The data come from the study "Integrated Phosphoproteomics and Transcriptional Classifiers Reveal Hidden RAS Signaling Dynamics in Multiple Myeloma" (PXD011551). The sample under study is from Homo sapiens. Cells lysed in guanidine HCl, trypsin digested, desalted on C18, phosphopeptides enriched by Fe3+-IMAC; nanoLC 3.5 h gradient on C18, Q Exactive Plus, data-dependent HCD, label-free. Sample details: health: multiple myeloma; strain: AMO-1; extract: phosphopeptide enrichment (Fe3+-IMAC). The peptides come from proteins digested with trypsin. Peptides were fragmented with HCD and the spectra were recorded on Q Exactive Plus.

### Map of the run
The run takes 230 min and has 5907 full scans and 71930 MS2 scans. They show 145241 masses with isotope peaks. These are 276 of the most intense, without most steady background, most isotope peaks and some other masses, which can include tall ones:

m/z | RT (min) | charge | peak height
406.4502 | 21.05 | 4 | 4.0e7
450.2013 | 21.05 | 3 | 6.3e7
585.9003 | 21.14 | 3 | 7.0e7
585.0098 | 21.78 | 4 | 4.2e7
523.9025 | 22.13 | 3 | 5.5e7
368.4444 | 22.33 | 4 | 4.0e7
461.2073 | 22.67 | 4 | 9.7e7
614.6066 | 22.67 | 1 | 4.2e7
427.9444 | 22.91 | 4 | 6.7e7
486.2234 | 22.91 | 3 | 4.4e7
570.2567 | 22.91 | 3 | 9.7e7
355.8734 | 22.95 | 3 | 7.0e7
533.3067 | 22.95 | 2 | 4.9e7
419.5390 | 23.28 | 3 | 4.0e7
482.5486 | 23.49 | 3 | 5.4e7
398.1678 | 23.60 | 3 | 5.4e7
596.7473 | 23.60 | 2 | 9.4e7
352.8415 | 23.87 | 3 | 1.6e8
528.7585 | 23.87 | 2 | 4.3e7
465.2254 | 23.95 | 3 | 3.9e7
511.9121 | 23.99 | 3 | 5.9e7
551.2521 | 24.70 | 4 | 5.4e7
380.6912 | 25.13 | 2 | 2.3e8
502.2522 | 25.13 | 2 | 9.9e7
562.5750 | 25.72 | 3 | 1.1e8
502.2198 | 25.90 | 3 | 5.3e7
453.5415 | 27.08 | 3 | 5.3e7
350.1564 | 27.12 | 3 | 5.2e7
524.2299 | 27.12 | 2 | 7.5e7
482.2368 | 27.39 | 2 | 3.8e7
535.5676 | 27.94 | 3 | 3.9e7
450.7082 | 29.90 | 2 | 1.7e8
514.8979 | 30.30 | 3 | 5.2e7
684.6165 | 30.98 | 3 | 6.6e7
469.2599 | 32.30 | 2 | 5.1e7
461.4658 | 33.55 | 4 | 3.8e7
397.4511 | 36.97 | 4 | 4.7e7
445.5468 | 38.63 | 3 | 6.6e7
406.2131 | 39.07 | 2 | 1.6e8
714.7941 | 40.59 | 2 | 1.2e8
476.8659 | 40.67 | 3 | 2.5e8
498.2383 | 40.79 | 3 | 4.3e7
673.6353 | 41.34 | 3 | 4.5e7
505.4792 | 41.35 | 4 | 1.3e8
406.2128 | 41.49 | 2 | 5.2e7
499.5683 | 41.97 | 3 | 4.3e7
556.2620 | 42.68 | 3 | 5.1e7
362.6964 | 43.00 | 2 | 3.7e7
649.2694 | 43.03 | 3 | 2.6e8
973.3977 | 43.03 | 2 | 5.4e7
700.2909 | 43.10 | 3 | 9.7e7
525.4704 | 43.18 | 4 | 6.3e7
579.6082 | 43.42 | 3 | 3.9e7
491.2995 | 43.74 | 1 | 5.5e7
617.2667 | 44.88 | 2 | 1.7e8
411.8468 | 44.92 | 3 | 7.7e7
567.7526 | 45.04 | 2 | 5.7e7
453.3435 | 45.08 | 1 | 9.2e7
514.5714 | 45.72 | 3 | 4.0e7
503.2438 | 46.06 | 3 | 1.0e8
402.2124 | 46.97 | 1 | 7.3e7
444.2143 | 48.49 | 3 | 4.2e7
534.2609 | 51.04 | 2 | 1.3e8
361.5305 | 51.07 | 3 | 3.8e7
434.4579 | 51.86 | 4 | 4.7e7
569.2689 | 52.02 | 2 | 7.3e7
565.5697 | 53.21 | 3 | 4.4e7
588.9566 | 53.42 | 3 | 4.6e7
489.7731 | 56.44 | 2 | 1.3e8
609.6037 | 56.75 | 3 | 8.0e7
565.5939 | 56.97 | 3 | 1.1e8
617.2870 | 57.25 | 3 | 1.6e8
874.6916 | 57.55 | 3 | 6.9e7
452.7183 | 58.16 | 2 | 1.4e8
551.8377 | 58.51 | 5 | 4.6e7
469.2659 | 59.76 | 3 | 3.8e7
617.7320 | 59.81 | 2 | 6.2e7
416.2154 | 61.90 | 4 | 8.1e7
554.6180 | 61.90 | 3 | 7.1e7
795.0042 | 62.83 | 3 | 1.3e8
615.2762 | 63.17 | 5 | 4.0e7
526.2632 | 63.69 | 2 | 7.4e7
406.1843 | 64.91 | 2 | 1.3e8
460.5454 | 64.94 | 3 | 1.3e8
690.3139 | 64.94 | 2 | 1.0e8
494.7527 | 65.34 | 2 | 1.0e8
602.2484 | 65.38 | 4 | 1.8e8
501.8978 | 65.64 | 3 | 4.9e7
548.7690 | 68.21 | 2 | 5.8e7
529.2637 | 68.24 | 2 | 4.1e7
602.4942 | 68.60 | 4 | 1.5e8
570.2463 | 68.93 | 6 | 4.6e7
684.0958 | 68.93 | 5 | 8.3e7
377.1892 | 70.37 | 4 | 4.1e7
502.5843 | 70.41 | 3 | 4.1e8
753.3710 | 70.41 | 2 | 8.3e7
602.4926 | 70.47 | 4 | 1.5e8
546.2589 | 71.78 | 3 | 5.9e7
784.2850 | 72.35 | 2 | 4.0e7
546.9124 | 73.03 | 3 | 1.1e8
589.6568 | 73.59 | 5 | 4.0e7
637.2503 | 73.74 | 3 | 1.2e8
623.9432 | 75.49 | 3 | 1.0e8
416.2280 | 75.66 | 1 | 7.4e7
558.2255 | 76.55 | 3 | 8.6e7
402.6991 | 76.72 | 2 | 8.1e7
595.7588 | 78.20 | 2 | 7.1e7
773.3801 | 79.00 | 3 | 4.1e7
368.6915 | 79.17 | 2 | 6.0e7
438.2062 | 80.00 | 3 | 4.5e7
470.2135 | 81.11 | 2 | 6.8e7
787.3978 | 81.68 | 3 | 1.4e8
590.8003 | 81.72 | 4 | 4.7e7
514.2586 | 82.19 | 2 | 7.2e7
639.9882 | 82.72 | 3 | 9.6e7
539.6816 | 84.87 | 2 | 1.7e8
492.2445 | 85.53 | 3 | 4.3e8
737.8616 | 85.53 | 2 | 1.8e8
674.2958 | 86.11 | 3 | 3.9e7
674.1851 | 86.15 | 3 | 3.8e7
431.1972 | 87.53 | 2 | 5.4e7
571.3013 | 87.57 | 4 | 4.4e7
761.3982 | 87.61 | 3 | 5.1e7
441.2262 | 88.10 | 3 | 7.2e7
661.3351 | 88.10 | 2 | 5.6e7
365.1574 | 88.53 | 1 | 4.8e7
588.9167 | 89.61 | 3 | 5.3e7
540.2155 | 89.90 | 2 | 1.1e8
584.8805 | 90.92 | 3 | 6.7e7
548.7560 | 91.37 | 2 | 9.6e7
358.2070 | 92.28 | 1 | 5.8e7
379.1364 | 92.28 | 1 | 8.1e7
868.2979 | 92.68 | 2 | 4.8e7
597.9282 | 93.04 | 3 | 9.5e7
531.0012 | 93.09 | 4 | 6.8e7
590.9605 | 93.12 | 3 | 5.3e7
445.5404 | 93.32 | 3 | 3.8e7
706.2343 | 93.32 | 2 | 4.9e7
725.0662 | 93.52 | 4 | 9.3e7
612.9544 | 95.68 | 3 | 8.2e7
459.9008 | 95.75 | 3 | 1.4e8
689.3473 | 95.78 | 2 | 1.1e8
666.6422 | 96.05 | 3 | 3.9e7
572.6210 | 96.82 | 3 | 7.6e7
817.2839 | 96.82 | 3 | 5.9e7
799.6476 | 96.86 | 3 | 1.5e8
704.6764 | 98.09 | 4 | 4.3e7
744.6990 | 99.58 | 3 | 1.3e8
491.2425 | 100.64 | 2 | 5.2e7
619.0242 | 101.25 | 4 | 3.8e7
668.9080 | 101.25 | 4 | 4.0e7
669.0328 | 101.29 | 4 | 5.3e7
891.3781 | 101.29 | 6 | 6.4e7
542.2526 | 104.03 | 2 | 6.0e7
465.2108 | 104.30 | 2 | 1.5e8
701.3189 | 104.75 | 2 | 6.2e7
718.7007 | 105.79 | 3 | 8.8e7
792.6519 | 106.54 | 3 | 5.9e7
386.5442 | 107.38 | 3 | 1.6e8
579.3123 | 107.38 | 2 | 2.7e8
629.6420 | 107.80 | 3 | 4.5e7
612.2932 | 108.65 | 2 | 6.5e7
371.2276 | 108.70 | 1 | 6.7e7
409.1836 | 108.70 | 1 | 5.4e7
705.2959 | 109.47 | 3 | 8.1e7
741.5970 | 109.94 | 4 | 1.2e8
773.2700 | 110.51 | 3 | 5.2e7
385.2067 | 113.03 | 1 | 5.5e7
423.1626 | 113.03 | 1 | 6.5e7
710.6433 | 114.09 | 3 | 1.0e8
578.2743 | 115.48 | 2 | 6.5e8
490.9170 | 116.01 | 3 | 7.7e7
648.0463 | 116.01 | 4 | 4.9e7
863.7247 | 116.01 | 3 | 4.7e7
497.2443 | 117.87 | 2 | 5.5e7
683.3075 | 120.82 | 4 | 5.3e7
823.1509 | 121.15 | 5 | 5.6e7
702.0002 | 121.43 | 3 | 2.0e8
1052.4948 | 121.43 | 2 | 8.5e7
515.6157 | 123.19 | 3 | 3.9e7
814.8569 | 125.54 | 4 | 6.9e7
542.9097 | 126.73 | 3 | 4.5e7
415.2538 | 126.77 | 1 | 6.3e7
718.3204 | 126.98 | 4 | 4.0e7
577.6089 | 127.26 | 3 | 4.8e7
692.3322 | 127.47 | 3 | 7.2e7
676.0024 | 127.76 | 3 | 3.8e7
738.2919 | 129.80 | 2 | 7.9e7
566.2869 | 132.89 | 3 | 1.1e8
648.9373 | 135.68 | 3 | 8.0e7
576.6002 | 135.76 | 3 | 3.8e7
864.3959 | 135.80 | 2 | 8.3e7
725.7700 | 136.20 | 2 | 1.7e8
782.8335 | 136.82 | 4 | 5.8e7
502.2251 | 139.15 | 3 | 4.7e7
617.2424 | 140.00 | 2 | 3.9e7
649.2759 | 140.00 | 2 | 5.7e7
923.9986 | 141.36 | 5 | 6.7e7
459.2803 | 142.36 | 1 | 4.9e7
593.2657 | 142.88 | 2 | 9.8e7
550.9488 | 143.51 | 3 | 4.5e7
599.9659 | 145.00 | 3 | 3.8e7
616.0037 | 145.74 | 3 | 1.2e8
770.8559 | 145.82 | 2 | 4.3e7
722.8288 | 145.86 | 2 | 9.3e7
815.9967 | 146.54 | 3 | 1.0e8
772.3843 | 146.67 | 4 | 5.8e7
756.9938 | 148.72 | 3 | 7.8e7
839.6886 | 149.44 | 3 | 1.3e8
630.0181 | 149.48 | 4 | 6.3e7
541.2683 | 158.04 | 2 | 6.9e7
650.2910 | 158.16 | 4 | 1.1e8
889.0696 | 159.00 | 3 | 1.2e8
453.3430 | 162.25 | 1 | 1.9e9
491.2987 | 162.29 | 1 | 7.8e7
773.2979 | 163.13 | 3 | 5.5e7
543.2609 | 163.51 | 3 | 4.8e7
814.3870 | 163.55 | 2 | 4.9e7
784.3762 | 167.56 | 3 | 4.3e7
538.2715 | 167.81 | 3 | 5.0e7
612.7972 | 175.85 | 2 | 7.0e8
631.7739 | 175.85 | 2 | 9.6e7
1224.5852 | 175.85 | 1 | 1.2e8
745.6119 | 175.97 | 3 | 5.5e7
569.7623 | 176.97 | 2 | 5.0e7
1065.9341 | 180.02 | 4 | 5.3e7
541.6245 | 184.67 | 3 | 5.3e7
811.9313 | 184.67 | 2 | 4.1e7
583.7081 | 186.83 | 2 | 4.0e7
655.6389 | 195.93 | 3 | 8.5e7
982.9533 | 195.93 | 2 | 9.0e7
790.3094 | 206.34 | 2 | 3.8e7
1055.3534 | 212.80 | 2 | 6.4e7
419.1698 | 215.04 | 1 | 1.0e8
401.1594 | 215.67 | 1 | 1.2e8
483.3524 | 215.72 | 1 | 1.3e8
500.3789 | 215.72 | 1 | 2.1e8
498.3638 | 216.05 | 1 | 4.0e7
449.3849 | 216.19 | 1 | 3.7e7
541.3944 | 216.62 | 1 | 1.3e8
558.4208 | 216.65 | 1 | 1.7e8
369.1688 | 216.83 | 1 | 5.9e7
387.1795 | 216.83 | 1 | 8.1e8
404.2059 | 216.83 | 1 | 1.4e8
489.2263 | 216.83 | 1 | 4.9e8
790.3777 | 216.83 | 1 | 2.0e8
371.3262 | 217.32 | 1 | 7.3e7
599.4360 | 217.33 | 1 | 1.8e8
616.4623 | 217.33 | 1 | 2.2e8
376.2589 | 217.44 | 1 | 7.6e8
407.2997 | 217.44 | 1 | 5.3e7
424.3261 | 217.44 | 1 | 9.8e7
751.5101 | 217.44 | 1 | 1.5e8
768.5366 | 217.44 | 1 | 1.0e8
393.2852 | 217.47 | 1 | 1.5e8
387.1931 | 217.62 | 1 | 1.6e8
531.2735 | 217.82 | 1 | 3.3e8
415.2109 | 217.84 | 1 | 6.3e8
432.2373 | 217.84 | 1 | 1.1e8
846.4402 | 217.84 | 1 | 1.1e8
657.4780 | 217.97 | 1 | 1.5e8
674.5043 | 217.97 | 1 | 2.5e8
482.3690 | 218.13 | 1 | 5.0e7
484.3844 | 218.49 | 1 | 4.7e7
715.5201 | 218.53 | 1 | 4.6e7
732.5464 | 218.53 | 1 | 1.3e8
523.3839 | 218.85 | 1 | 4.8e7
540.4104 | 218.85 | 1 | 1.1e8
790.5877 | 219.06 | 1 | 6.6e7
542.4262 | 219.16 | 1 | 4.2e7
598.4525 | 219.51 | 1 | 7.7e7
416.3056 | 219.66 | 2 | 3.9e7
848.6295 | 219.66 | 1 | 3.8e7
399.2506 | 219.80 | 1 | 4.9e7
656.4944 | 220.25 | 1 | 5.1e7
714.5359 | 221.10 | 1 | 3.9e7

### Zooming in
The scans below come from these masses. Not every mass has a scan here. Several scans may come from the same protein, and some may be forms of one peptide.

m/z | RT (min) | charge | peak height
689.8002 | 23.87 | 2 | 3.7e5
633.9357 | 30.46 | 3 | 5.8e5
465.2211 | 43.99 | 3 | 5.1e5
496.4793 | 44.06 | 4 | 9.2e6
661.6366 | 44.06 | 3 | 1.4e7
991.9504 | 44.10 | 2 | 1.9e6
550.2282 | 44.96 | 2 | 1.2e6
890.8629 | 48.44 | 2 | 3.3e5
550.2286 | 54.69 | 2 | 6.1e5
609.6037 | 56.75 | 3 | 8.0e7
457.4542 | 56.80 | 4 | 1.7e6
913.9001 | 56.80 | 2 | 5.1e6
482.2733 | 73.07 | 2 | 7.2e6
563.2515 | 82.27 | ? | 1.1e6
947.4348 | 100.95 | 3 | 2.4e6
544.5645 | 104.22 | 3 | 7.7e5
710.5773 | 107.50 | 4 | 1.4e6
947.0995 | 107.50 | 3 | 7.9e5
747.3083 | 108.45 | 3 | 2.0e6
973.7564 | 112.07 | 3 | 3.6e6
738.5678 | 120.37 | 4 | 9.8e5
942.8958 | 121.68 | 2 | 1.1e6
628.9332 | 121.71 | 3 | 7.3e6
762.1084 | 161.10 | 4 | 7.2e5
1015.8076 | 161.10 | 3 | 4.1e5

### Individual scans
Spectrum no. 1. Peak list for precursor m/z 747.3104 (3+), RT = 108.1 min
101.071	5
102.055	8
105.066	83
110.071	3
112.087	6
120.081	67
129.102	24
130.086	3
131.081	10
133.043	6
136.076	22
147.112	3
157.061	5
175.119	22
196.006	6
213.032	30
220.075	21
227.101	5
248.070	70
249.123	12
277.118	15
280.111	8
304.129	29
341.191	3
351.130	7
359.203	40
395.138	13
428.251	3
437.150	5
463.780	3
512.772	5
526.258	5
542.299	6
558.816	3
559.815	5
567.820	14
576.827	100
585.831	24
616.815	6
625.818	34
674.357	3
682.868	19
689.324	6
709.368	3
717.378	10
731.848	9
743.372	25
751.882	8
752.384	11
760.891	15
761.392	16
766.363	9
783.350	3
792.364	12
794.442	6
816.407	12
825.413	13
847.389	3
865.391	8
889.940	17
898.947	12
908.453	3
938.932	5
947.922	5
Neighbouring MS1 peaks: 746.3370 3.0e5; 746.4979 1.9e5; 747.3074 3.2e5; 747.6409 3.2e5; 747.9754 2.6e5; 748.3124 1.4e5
Assigned peaks: imm(E) 102.055, imm(R-17) 112.087, imm(F) 120.081, imm(C(cam)) 133.043, y1 175.119, a2 220.075, internal PE 227.101, b2 248.070, internal FE-28 249.123, internal FE 277.118, y3-18 341.191, y3 359.203, b3 395.138, internal C(cam)FE 437.150, y8-98^2+ 463.780, y8^2+ 512.772, y10-98^2+ 576.827, y10-18^2+ 616.815, y10^2+ 625.818, y12-98^2+ 682.868, y12^2+ 731.848, y13-98^2+ 766.363, y6 783.350
Call: SC(cam)FESS(ph)PDPELKSRT(ph)PSR
Match confidence: 75%
Other possibilities: SC(cam)FESS(ph)PDPELKS(ph)RTPSR (15%)
The site of the modification is ambiguous.

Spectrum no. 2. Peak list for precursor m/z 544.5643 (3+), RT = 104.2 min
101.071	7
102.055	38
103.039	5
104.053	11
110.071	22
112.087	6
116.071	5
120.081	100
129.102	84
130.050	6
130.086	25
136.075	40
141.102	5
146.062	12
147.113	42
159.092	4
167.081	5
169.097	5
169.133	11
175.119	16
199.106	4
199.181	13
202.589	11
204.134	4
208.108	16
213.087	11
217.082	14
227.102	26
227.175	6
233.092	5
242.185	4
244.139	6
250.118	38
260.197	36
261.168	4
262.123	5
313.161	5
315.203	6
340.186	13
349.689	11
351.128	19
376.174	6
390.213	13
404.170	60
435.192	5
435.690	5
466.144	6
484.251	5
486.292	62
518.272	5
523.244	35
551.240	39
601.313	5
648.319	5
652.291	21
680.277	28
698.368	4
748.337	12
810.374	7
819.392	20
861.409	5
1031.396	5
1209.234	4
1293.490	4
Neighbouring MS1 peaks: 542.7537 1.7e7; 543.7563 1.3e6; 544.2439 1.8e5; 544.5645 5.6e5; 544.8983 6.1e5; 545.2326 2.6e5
Assigned peaks: imm(E) 102.055, imm(R-17) 112.087, imm(F) 120.081, y1-18 129.102, y1-17 130.086, y1 147.113, internal PE-28 199.106, b3^2+ 202.589, internal PD 213.087, internal ES 217.082, internal PE 227.102, y2-18 242.185, b2 244.139, y2 260.197, internal PEL 340.186, y6^2+ 349.689, a3 376.174, b3 404.170, y4 486.292, a4 523.244, b4 551.240, y5 601.313, a5 652.291, b5 680.277, y6 698.368
Call: RSC(cam)FESS(ph)PDPELK
Match confidence: 55%
Other possibilities: RSC(cam)FES(ph)SPDPELK (40%)
The site of the modification is ambiguous.

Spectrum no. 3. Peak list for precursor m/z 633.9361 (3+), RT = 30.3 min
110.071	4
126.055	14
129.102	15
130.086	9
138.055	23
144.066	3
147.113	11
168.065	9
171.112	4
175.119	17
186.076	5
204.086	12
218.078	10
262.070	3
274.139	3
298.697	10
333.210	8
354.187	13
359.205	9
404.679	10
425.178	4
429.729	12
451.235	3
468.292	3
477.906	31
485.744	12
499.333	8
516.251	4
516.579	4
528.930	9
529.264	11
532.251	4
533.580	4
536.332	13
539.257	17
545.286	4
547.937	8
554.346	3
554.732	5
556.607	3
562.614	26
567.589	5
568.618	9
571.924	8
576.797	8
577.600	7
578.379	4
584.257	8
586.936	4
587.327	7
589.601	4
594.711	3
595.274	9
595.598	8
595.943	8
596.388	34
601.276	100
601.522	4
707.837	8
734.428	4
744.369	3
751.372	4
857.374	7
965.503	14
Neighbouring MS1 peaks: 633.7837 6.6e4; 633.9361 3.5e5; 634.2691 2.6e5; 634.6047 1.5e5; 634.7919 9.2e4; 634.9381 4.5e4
Assigned peaks: imm(H) 110.071, y1-18 129.102, y1-17 130.086, y1 147.113, y5^2+ 298.697, y6-98^2+ 333.210, b7-98^2+ 404.679, y4 499.333, y5 596.388, p-98^3+ 601.276
Call: T(ph)PSRHSC(cam)SGSS(ph)PPRVK
Match confidence: 50%
Other possibilities: TPS(ph)RHSC(cam)SGSS(ph)PPRVK (15%); TPSRHS(ph)C(cam)SGSS(ph)PPRVK (10%)
The site of the modification is ambiguous.

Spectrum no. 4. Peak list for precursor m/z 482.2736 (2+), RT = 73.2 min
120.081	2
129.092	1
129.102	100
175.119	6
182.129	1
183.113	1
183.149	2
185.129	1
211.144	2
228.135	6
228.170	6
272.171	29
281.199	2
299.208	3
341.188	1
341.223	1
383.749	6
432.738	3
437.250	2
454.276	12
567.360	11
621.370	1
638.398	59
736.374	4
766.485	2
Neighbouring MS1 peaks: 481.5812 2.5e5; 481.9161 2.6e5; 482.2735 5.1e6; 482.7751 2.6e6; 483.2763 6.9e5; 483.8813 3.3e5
Assigned peaks: y1 175.119, internal AI 185.129, b2-17 211.144, b2 228.170, y2 272.171, b3-18 281.199, b3 299.208, y7-98^2+ 383.749, y7^2+ 432.738, y4-98 454.276, y5-98 567.360, y6-98 638.398, y6 736.374
Call: VKAIIS(ph)PR
Match confidence: 99%

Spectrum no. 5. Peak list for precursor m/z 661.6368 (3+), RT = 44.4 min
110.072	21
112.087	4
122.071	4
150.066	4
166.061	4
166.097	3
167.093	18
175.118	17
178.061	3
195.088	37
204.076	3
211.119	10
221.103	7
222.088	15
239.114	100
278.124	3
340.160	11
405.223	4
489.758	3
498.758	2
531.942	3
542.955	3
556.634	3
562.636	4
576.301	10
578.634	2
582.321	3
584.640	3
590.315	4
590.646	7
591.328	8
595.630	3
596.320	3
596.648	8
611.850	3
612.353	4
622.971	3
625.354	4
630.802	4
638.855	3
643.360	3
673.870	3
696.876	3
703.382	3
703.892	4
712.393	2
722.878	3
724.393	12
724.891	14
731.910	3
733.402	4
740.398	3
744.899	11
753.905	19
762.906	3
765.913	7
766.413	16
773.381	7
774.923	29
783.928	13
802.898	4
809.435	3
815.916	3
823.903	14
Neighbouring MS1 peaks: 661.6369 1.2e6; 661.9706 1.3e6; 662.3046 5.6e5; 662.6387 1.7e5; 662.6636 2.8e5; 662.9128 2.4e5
Assigned peaks: imm(H) 110.072, imm(R-17) 112.087, y1 175.118, a2 211.119, b2-18 221.103, b2 239.114, b3 340.160, y8-98^2+ 405.223, b10-98^2+ 489.758, y6-18 625.354, y12-98^2+ 630.802, y6 643.360, y7-98 712.393, y15-98^2+ 773.381, y8-98 809.435, y16-98^2+ 823.903
Call: THTTALAGRS(ph)PS(ph)PASGRR
Match confidence: 60%
Other possibilities: THTTALAGRS(ph)PSPAS(ph)GRR (20%); THTT(ph)ALAGRSPS(ph)PASGRR (5%)
The site of the modification is ambiguous.

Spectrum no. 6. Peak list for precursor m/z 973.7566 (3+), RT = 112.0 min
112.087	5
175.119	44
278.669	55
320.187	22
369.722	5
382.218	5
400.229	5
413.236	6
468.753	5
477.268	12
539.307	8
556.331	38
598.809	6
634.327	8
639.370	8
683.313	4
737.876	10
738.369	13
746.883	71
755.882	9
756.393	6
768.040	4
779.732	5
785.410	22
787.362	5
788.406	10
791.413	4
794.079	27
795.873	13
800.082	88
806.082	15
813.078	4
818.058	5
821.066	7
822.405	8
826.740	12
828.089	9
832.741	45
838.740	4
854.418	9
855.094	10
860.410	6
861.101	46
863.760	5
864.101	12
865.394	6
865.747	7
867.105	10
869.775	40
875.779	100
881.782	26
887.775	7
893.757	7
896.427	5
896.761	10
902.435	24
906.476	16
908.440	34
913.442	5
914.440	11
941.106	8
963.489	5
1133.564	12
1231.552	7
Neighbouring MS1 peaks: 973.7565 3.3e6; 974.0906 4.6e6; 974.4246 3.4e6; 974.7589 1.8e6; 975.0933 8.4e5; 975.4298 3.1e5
Assigned peaks: imm(R-17) 112.087, y1 175.119, y4^2+ 278.669, y5-98^2+ 320.187, y6-98^2+ 369.722, internal PRQ 382.218, y7-98^2+ 413.236, y8-98^2+ 477.268, y4-17 539.307, y4 556.331, y10-98^2+ 598.809, y11-98^2+ 634.327, y5-98 639.370, y11^2+ 683.313, y13-98^2+ 746.883, y13-17^2+ 787.362, y13^2+ 795.873, y22^3+ 865.394, b12-98 1231.552
Call: SGT(ph)PPRQGSITS(ph)PQANEQSVT(ph)PQRR
Match confidence: 45%
Other possibilities: S(ph)GTPPRQGSITS(ph)PQANEQSVT(ph)PQRR (25%); SGTPPRQGS(ph)ITS(ph)PQANEQSVT(ph)PQRR (5%)
The site of the modification is ambiguous.

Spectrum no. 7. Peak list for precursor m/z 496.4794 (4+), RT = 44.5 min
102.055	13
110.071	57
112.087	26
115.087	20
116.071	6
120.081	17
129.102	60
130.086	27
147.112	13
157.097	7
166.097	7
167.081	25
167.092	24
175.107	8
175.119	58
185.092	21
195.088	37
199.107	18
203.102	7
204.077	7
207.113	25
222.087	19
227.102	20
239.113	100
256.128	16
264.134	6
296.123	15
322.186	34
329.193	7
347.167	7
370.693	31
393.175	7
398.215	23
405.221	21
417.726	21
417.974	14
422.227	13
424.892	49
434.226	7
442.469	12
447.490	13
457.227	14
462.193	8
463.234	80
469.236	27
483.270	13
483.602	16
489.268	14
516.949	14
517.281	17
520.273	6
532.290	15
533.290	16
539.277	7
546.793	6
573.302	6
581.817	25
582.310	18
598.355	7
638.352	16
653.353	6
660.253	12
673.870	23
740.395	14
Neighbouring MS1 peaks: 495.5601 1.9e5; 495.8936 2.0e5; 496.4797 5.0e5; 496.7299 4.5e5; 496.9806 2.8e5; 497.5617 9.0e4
Assigned peaks: imm(H) 110.071, imm(R-17) 112.087, y3^3+ 130.086, y1 175.119, b2 239.113, internal PAS 256.128, y6^2+ 322.186, y8-98^2+ 405.221
Call: THTTALAGRS(ph)PS(ph)PASGRR
Match confidence: 50%
Other possibilities: THTT(ph)ALAGRSPS(ph)PASGRR (15%); THT(ph)TALAGRSPS(ph)PASGRR (10%)
The site of the modification is ambiguous.

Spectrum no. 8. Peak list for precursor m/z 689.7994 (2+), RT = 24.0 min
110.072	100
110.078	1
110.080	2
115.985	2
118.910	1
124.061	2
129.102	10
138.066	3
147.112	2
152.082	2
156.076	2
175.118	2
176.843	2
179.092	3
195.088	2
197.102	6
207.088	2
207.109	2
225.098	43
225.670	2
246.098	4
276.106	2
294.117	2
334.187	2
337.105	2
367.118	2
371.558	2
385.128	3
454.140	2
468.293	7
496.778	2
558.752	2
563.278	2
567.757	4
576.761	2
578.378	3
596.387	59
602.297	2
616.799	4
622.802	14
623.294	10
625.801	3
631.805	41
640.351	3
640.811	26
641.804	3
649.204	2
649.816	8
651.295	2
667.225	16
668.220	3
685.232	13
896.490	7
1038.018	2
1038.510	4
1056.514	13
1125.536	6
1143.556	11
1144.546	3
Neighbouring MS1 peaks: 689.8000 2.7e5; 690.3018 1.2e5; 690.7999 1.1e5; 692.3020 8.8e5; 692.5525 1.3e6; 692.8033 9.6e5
Assigned peaks: imm(H) 110.072, y1-18 129.102, y1 147.112, a2 197.102, b2-18 207.088, b2 225.098, b3-18 367.118, b3 385.128, b11-98^2+ 567.757, y5 596.387, p-98^2+ 640.811, b7-98 685.232, y9-98 896.490, y10-98 1056.514, y11-98 1143.556
Call: HSC(cam)SGSS(ph)PPRVK
Match confidence: 80%
Other possibilities: HSC(cam)SGS(ph)SPPRVK (5%); HSC(cam)S(ph)GSSPPRVK (5%)
The site of the modification is ambiguous.

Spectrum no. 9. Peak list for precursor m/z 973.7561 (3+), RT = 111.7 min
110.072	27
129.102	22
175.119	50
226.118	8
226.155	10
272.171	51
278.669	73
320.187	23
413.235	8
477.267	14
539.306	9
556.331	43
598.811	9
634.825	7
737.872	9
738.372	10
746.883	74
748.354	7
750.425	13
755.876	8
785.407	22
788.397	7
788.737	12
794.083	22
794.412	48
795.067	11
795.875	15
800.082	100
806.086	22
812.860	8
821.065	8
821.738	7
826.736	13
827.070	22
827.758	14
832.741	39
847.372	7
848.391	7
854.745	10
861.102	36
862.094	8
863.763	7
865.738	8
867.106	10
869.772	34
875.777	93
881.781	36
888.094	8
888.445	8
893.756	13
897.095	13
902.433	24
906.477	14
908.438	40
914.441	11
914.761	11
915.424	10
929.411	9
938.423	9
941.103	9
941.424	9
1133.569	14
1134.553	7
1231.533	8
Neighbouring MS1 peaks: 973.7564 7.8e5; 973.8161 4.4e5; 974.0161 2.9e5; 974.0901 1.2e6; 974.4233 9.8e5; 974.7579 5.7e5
Assigned peaks: y1 175.119, y4^2+ 278.669, y5-98^2+ 320.187, y7-98^2+ 413.235, y8-98^2+ 477.267, y4-17 539.306, y4 556.331, y10-98^2+ 598.811, y13-98^2+ 746.883, y13^2+ 795.875, p-98^3+ 941.103, b12-98 1231.533
Call: SGT(ph)PPRQGSITS(ph)PQANEQSVT(ph)PQRR
Match confidence: 40%
Other possibilities: S(ph)GTPPRQGSITS(ph)PQANEQSVT(ph)PQRR (25%); S(ph)GT(ph)PPRQGSITSPQANEQSVT(ph)PQRR (5%); SGTPPRQGS(ph)ITS(ph)PQANEQSVT(ph)PQRR (5%)
The site of the modification is ambiguous.

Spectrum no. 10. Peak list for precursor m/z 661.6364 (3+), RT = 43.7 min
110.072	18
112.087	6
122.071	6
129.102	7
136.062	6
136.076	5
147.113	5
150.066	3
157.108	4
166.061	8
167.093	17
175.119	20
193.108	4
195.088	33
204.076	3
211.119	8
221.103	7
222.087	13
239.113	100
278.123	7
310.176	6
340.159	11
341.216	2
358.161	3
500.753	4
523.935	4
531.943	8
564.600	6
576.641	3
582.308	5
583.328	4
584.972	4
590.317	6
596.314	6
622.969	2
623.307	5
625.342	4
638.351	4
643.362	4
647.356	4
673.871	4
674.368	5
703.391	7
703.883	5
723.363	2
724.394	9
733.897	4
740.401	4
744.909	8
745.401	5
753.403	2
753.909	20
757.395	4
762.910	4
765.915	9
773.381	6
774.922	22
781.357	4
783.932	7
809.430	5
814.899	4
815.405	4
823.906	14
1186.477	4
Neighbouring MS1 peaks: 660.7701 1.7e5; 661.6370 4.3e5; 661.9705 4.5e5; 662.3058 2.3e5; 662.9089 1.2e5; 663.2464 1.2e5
Assigned peaks: imm(H) 110.072, imm(R-17) 112.087, y1-18 157.108, y1 175.119, a2 211.119, b2-18 221.103, b2 239.113, b3 340.159, y6-18 625.342, y6 643.362, y13-98^2+ 647.356, y14-17^2+ 723.363, y15-98^2+ 773.381, y8-98 809.430, y16-98^2+ 823.906
Call: THTT(ph)ALAGRSPS(ph)PASGRR
Match confidence: 40%
Other possibilities: THTT(ph)ALAGRS(ph)PSPASGRR (20%); THTTALAGRS(ph)PS(ph)PASGRR (10%); THTT(ph)ALAGRSPSPAS(ph)GRR (10%)
The site of the modification is ambiguous.

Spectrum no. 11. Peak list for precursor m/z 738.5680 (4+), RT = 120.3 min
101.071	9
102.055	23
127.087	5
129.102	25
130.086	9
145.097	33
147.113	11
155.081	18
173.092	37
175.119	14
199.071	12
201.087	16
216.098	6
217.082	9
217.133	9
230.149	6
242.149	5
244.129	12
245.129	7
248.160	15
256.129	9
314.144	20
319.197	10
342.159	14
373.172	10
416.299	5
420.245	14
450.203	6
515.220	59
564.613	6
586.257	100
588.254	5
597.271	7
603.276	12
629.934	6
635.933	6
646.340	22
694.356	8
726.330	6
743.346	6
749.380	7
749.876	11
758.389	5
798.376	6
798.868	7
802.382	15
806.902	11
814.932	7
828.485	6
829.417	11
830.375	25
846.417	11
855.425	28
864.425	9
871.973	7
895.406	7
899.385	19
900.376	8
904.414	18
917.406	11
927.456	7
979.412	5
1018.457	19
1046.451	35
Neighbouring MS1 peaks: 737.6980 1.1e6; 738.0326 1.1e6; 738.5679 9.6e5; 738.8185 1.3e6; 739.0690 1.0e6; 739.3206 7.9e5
Assigned peaks: imm(Q) 101.071, imm(E) 102.055, internal PG-28 127.087, y1-18 129.102, y1-17 130.086, internal TA-28 145.097, y1 147.113, internal PG 155.081, internal TA 173.092, internal SE-18 199.071, internal SE 217.082, internal PF-28 217.133, y2-18 230.149, internal PF 245.129, y2 248.160, internal PGT 256.129, y3 319.197, b7^2+ 342.159, y4 420.245, b9-18^2+ 450.203, b5 515.220, b6 586.257, y17^3+ 635.933, y6 646.340, y13-98^2+ 726.330, a8 802.382, b8 830.375, b9-17 900.376, y17-98^2+ 904.414, b9 917.406, y9-98 979.412, a10 1018.457, b10 1046.451
Call: RGEGDAPFSEPGTTSTQRPS(ph)S(ph)PETATK
Match confidence: 50%
Other possibilities: RGEGDAPFSEPGTTS(ph)TQRPSS(ph)PETATK (25%); RGEGDAPFSEPGTTST(ph)QRPSS(ph)PETATK (10%); RGEGDAPFSEPGTTS(ph)TQRPS(ph)SPETATK (5%)
The site of the modification is ambiguous.

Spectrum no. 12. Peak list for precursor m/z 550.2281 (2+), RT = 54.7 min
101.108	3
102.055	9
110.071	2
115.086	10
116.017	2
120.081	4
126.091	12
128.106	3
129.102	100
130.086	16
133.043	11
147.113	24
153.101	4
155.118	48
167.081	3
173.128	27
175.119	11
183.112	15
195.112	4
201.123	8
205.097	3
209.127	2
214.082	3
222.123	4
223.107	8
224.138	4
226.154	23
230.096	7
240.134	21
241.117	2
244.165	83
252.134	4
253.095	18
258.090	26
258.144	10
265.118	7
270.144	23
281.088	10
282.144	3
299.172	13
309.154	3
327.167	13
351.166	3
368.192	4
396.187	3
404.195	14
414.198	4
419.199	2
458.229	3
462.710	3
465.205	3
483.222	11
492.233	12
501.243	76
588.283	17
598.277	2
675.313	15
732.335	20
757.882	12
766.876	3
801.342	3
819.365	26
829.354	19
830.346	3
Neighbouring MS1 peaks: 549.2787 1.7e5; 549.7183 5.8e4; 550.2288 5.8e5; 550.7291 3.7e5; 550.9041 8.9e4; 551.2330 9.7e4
Assigned peaks: imm(K) 101.108, y1-18 129.102, y1-17 130.086, imm(C(cam)) 133.043, y1 147.113, internal LS-28 173.128, b2-98 183.112, internal LS 201.123, y2-18 226.154, internal PC(cam)-28 230.096, internal LSG-18 240.134, y2 244.165, a2 253.095, internal PC(cam) 258.090, internal LSG 258.144, b3-98 270.144, b2 281.088, b4-98 327.167, y3 404.195, b5-98 414.198, y4 501.243, y5 588.283, b7-98 598.277, y6 675.313, y7 732.335, y8 819.365
Call: S(ph)LSGSSPC(cam)PK
Match confidence: 99%

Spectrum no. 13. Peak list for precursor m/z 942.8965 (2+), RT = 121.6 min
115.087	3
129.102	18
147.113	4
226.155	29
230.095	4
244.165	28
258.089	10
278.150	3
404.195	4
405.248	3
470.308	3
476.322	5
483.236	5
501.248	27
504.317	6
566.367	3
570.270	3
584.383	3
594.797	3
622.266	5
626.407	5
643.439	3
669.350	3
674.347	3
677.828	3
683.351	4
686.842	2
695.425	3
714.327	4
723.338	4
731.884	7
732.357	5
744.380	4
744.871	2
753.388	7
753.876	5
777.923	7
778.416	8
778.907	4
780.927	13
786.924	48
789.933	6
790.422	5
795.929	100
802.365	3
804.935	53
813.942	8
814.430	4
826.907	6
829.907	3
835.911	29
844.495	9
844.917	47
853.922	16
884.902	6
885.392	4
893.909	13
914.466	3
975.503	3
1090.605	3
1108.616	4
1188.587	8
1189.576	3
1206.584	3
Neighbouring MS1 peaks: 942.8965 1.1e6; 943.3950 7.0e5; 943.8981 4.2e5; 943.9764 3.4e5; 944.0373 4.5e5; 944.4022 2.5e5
Relative to scan 12, this peptide measures about 785.34 Da heavier. Recurring here: that scan's y1, y2, y3 and y4.
Assigned peaks: y1-18 129.102, y1 147.113, y2-18 226.155, y2 244.165, y3 404.195, b4 470.308, y4-18 483.236, y4 501.248, y5-98 570.270, b5 626.407, b6-98 695.425, y7-98 714.327, p-98^2+ 893.909, b8-98 975.503
Call: LSLRRS(ph)LS(ph)GSS(ph)PC(cam)PK
Match confidence: 65%
Other possibilities: LSLRRS(ph)LS(ph)GS(ph)SPC(cam)PK (10%); LSLRRS(ph)LSGS(ph)S(ph)PC(cam)PK (5%)
The site of the modification is ambiguous.

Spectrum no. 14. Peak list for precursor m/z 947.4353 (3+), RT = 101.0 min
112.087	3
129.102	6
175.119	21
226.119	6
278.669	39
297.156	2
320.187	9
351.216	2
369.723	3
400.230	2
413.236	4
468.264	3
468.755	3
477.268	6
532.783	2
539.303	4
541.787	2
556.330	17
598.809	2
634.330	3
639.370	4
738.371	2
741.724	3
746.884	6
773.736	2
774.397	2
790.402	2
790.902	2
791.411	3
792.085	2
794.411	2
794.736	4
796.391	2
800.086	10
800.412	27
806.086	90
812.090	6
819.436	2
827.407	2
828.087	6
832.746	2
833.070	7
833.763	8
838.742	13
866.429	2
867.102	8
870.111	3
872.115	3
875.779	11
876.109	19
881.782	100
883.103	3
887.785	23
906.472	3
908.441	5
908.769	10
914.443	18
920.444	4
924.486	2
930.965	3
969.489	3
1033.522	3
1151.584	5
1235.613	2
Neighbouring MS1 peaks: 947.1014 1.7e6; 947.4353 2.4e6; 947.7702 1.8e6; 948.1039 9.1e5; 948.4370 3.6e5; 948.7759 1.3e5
Assigned peaks: imm(R-17) 112.087, y1 175.119, y4^2+ 278.669, internal PQA 297.156, y5-98^2+ 320.187, internal PPR 351.216, y6-98^2+ 369.723, y7-98^2+ 413.236, y8-98^2+ 477.268, b11-98^2+ 532.783, y4-17 539.303, y9-98^2+ 541.787, y4 556.330, y10-98^2+ 598.809, y11-98^2+ 634.330, y5-98 639.370, y13-98^2+ 746.884, y14-98^2+ 790.402, y14-98^2+ isotope 790.902, y14-98^2+ 2nd isotope 791.411, y22^3+ 838.742, p-98^3+ 914.443, y18-98^2+ 969.489, y19-98^2+ 1033.522, b12-98 1151.584
Call: SGT(ph)PPRQGSITSPQANEQSVT(ph)PQRR picked at isotope +1
Match confidence: 65%
Other possibilities: S(ph)GTPPRQGSITSPQANEQSVT(ph)PQRR picked at isotope +1 (30%)
The site of the modification is ambiguous.

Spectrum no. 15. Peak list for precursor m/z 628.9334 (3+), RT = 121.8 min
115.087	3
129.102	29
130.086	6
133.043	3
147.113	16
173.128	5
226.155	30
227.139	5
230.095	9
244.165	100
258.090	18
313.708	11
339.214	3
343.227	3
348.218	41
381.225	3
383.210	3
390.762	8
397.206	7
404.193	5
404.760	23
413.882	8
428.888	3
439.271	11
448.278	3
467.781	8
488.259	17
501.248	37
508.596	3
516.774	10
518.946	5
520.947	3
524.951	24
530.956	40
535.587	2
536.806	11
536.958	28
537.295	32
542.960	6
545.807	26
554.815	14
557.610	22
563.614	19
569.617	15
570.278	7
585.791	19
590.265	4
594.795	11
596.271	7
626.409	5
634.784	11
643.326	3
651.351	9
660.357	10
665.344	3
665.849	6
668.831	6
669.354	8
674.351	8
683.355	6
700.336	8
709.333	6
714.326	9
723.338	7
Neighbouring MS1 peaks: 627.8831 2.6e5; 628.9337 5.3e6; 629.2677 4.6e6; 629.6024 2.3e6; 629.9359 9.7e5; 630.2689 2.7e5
Compared with scan 12, the neutral mass is about 785.34 Da heavier. The peaks in common include scan 12's y1, y2, y3 and y4.
Assigned peaks: y1-18 129.102, y1-17 130.086, imm(C(cam)) 133.043, y1 147.113, a2 173.128, y2-18 226.155, y2-17 227.139, y2 244.165, b5^2+ 313.708, b6-98^2+ 348.218, b6^2+ 397.206, y3 404.193, b7-98^2+ 404.760, b8-98^2+ 488.259, y4 501.248, b9-98^2+ 516.774, p-98^3+ 596.271, b5 626.409, y7-98 714.326
Call: LSLRRS(ph)LS(ph)GSS(ph)PC(cam)PK
Match confidence: 80%
Other possibilities: LSLRRS(ph)LS(ph)GS(ph)SPC(cam)PK (10%)
The site of the modification is ambiguous.

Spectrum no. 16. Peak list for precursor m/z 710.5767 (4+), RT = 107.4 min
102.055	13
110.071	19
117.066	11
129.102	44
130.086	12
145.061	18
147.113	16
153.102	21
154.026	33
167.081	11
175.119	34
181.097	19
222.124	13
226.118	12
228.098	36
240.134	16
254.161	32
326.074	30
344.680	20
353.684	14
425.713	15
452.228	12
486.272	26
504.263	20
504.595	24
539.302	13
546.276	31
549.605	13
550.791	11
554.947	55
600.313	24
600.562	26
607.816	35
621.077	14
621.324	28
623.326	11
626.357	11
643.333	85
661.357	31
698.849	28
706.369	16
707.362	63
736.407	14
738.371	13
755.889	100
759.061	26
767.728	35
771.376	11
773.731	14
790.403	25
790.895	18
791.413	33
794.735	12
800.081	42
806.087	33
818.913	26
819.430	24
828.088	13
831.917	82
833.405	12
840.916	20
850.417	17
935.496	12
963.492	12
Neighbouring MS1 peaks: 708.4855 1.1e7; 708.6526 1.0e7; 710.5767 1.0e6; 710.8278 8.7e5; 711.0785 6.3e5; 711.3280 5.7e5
Assigned peaks: imm(E) 102.055, a2 117.066, b2 145.061, y1 175.119, b3-98 228.098, b3 326.074, b7-98^2+ 353.684, b9-98^2+ 425.713, y8^2+ 486.272, y13^3+ 504.263, y13^3+ isotope 504.595, y4-17 539.302, y9^2+ 550.791, y10^2+ 607.816, internal PPRQGS 623.326, y11^2+ 643.333, y12-17^2+ 698.849, b7-98 706.369, y12^2+ 707.362, y13^2+ 755.889, y14-98^2+ 790.403, y15-98^2+ 840.916, b9-98 850.417, b10-98 963.492
Call: SGT(ph)PPRQGSITS(ph)PQANEQSVTPQRR
Match confidence: 90%
Other possibilities: S(ph)GTPPRQGSITS(ph)PQANEQSVTPQRR (5%)
The site of the modification is ambiguous.

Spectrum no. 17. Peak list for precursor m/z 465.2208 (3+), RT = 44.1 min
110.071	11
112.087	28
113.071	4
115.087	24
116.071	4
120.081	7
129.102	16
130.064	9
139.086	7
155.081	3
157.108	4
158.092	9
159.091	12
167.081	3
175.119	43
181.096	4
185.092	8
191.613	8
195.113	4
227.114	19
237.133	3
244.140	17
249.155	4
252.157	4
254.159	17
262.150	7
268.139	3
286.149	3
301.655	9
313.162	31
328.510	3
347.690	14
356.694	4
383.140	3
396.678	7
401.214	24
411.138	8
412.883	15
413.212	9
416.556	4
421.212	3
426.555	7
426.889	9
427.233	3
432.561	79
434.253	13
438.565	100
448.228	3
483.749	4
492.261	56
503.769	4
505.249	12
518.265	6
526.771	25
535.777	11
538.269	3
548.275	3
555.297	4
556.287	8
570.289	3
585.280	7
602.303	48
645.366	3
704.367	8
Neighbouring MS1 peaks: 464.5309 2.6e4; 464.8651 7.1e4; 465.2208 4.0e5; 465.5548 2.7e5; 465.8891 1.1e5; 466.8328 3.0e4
Assigned peaks: imm(R-17) 112.087, internal PG 155.081, y1-18 157.108, y1-17 158.092, imm(W) 159.091, y1 175.119, b2-17 227.114, b2 244.140, internal RP 254.159, y2 262.150, y5^2+ 301.655, b3-98 313.162, y8^3+ 328.510, b6-98^2+ 347.690, a3 383.140, b6^2+ 396.678, b3 411.138, p-98^3+ 432.561, y3 448.228, y8-17^2+ 483.749, y8^2+ 492.261, y4 505.249, y9-98^2+ 526.771, b5-98 538.269, y5-17 585.280, y5 602.303
Call: SRS(ph)PQRPGWSR
Match confidence: 99%

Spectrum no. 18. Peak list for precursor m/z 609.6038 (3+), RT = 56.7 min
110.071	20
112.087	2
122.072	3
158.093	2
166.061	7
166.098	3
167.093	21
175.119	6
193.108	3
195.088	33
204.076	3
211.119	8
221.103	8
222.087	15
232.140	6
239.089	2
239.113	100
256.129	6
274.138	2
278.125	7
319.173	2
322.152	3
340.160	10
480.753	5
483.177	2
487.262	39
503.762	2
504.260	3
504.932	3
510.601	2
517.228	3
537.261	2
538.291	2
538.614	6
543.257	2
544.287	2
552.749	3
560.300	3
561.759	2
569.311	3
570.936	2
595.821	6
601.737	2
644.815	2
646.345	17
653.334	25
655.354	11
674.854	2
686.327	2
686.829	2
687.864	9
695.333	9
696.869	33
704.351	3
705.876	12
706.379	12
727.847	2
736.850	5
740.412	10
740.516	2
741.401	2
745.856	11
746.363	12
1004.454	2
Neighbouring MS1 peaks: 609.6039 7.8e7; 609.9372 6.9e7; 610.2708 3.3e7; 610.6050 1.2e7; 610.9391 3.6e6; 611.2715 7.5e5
Assigned peaks: imm(H) 110.071, imm(R-17) 112.087, y1-17 158.093, y1 175.119, a2 211.119, b2-18 221.103, y2 232.140, b2 239.113, internal PAS 256.129, internal TTA 274.138, y3 319.173, b3-18 322.152, b3 340.160, y5 487.262, y10-98^2+ 517.228, b11-98^2+ 538.291, y11-98^2+ 552.749, y11^2+ 601.737, y13-98^2+ 644.815, y7-98 653.334, y14-98^2+ 695.333, y15-98^2+ 745.856, y15-98^2+ isotope 746.363
Call: THTTALAGRS(ph)PS(ph)PASGR
Match confidence: 95%

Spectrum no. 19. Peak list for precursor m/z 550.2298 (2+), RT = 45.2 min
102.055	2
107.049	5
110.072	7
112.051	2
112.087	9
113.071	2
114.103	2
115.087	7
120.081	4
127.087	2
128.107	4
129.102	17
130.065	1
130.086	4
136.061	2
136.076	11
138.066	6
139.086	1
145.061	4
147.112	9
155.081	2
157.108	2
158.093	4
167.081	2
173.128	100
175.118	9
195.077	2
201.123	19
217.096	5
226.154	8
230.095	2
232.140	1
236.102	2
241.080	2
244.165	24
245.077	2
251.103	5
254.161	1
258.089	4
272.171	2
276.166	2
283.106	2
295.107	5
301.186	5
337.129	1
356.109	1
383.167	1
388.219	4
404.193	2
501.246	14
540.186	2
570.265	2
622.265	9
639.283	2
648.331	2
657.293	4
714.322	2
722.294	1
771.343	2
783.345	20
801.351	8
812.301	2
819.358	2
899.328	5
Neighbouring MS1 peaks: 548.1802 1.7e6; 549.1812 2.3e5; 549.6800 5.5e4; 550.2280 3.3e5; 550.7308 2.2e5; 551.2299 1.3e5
Same precursor as scan 12, but 9 min earlier. A modification may sit on another residue here, which would move the fragments between the two sites. Recurring here: scan 12's y1, y2, y3 and y4.
Assigned peaks: y1-18 129.102, y1-17 130.086, internal SG 145.061, y1 147.112, a2 173.128, b2 201.123, y2-18 226.154, internal PC(cam)-28 230.095, y2 244.165, internal PC(cam) 258.089, y3 404.193, y4 501.246, y5-98 570.265, y6-98 657.293, y7-98 714.322, y8-98 801.351, y7 812.301, y8 899.328
Call: SLSGSS(ph)PC(cam)PK
Match confidence: 80%
Other possibilities: SLSGS(ph)SPC(cam)PK (15%)
The site of the modification is ambiguous.

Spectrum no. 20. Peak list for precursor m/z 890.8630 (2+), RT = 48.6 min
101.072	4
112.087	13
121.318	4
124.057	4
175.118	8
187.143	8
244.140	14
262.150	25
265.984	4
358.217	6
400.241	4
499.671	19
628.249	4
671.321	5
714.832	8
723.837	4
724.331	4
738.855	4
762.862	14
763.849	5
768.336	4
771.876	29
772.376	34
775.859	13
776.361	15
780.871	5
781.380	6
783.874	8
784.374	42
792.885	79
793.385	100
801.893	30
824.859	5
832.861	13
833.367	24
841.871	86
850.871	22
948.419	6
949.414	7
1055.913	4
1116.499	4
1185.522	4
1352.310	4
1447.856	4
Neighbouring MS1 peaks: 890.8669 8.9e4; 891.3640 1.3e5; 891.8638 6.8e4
Assigned peaks: imm(R-17) 112.087, y1 175.118, b2 244.140, y2 262.150, b3 400.241, p-98^2+ 841.871, y8 948.419, y8 isotope 949.414, y10-98 1116.499
Call: RSRS(ph)VS(ph)PC(cam)SNVESR
Match confidence: 70%
Other possibilities: RS(ph)RSVS(ph)PC(cam)SNVESR (10%)
The site of the modification is ambiguous.

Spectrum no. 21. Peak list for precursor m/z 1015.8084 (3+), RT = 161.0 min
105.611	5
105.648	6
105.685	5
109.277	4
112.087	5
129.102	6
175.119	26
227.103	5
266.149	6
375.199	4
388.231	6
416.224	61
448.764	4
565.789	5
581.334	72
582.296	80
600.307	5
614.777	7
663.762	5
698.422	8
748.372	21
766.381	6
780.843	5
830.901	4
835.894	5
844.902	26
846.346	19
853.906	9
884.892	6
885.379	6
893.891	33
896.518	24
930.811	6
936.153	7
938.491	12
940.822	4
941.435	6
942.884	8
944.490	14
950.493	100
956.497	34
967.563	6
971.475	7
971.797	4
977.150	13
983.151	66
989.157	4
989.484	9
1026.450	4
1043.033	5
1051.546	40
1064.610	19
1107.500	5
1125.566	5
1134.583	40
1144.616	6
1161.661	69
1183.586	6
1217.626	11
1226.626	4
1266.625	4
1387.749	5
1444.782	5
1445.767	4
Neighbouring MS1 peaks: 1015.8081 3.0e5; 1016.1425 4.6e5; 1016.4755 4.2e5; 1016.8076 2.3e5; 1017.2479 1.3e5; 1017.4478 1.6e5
Assigned peaks: imm(R-17) 112.087, y1 175.119, internal PE 227.103, internal PPA 266.149, y3 375.199, a4 388.231, b4 416.224, y8^2+ 448.764, y11^2+ 581.334, b6-98 582.296, b11-98^2+ 614.777, b11^2+ 663.762, y6 698.422, b15-98^2+ 780.843, b8-98 846.346, b17-98^2+ 893.891, y8 896.518, y18^2+ 938.491, b17^2+ 942.884, y9 967.563, p-98^3+ 983.151, b20-98^2+ 1026.450, y20-17^2+ 1043.033, y20^2+ 1051.546, y10 1064.610, y22-98^2+ 1134.583, y11-17 1144.616, y11 1161.661, y22^2+ 1183.586, y24-98^2+ 1266.625, y13 1387.749, y14 1444.782
Call: SATRPS(ph)PS(ph)PERSSTGPEPPAPTPLLAER
Match confidence: 98%

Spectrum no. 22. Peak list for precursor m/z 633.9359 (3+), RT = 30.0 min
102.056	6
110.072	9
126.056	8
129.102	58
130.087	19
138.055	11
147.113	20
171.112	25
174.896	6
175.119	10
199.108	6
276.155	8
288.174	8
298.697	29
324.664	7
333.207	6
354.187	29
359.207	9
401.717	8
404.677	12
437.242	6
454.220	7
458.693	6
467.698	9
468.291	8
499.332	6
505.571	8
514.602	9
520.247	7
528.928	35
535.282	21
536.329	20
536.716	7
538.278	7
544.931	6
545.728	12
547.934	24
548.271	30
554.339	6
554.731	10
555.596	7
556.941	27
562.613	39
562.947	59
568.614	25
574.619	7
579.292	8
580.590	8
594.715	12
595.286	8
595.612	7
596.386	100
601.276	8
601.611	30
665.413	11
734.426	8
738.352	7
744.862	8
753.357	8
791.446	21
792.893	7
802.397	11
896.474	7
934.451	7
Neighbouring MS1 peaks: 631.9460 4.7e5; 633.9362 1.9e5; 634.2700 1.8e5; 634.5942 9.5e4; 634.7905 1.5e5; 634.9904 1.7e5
Assigned peaks: imm(H) 110.072, y1-18 129.102, y1-17 130.087, y1 147.113, a2 171.112, b2 199.108, y5^2+ 298.697, b6-98^2+ 324.664, y6-98^2+ 333.207, b7-98^2+ 404.677, y8^2+ 454.220, y4 499.332, b5 579.292, y5 596.386, p-98^3+ 601.276, y6-98 665.413
Call: TPSRHS(ph)C(cam)SGSS(ph)PPRVK
Match confidence: 70%
Other possibilities: TPS(ph)RHSC(cam)SGSS(ph)PPRVK (10%); T(ph)PSRHSC(cam)SGSS(ph)PPRVK (5%)
The site of the modification is ambiguous.

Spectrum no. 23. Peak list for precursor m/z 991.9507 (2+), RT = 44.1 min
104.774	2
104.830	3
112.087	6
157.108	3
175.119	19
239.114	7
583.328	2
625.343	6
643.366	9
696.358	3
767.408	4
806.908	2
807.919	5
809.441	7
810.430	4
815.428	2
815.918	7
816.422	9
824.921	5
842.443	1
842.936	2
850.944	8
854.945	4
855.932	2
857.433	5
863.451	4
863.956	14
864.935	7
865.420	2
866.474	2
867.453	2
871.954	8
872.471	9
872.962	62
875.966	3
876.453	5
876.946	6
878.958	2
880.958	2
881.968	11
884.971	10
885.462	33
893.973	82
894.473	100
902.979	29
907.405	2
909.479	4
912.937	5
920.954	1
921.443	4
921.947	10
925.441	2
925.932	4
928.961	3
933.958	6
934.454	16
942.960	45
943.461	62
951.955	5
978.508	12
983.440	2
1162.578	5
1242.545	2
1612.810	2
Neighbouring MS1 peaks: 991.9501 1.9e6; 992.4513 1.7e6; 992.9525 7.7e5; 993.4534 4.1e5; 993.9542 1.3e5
Compared with scan 18, the neutral mass is about 156.10 Da heavier. Shared peaks include that scan's b2 and y1. Moved by the same mass: scan 18's y5 to 643.366 (y6 here).
Assigned peaks: imm(R-17) 112.087, y1-18 157.108, y1 175.119, b2 239.114, y6-18 625.343, y6 643.366, b7 696.358, y8-98 809.441, y8 907.405, b9 909.479, p-98^2+ 942.960, p-98^2+ isotope 943.461, b10-98 978.508, p-17^2+ 983.440, b12-98 1242.545
Call: THTTALAGRS(ph)PS(ph)PASGRR
Match confidence: 75%
Other possibilities: THTTALAGRS(ph)PSPAS(ph)GRR (10%)
The site of the modification is ambiguous.

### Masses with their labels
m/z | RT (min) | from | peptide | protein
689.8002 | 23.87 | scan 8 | HSC(cam)SGSS(ph)PPRVK (site uncertain) | SRRM2
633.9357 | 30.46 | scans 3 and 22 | TPSRHS(ph)C(cam)SGSS(ph)PPRVK (site uncertain) | SRRM2
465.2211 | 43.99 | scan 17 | SRS(ph)PQRPGWSR | SRRM2
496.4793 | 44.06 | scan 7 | THTTALAGRS(ph)PS(ph)PASGRR (uncertain) | SRRM2, if the peptide is right
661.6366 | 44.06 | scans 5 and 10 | THTTALAGRS(ph)PS(ph)PASGRR (site uncertain) | SRRM2
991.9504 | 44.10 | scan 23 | THTTALAGRS(ph)PS(ph)PASGRR (site uncertain) | SRRM2
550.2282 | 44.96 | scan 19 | SLSGSS(ph)PC(cam)PK (site uncertain) | SRRM2
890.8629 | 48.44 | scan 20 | RSRS(ph)VS(ph)PC(cam)SNVESR (uncertain) | SRRM2, if the peptide is right
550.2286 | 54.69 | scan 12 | S(ph)LSGSSPC(cam)PK | SRRM2
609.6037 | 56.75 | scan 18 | THTTALAGRS(ph)PS(ph)PASGR | SRRM2
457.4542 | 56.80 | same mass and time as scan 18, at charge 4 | THTTALAGRS(ph)PS(ph)PASGR | SRRM2
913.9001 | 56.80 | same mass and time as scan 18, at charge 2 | THTTALAGRS(ph)PS(ph)PASGR | SRRM2
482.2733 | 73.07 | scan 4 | VKAIIS(ph)PR | SRRM2
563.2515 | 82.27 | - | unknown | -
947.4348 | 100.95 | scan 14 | SGT(ph)PPRQGSITSPQANEQSVT(ph)PQRR picked at isotope +1 (site uncertain) | SRRM2
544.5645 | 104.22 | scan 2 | RSC(cam)FESS(ph)PDPELK (site uncertain) | SRRM2
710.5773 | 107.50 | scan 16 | SGT(ph)PPRQGSITS(ph)PQANEQSVTPQRR (site uncertain) | SRRM2
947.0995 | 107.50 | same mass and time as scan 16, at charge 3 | SGT(ph)PPRQGSITS(ph)PQANEQSVTPQRR (site uncertain) | SRRM2
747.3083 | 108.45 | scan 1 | SC(cam)FESS(ph)PDPELKSRT(ph)PSR (site uncertain) | SRRM2
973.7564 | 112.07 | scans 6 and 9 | SGT(ph)PPRQGSITS(ph)PQANEQSVT(ph)PQRR (only a guess) | SRRM2, if the peptide is right
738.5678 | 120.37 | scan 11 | RGEGDAPFSEPGTTSTQRPS(ph)S(ph)PETATK (site uncertain) | SRRM2
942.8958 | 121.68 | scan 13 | LSLRRS(ph)LS(ph)GSS(ph)PC(cam)PK (site uncertain) | SRRM2
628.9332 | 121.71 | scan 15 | LSLRRS(ph)LS(ph)GSS(ph)PC(cam)PK (site uncertain) | SRRM2
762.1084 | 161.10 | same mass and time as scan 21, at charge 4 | SATRPS(ph)PS(ph)PERSSTGPEPPAPTPLLAER | SRRM2
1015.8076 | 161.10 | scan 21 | SATRPS(ph)PS(ph)PERSSTGPEPPAPTPLLAER | SRRM2

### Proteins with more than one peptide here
- Scans 1, 2, 4, 5, 8, 10, 11, 12, 13, 14, 15, 16, 17, 18, 19, 21, 22 and 23: 13 peptides of Serine/arginine repetitive matrix protein 2 (SRRM2, Q9UQ35). These scans cover residues 286-329, 346-373, 534-544, 773-787, 846-900 and 919-926 of its 2752 residues. Scans 3, 6, 7, 9 and 20 may belong here too.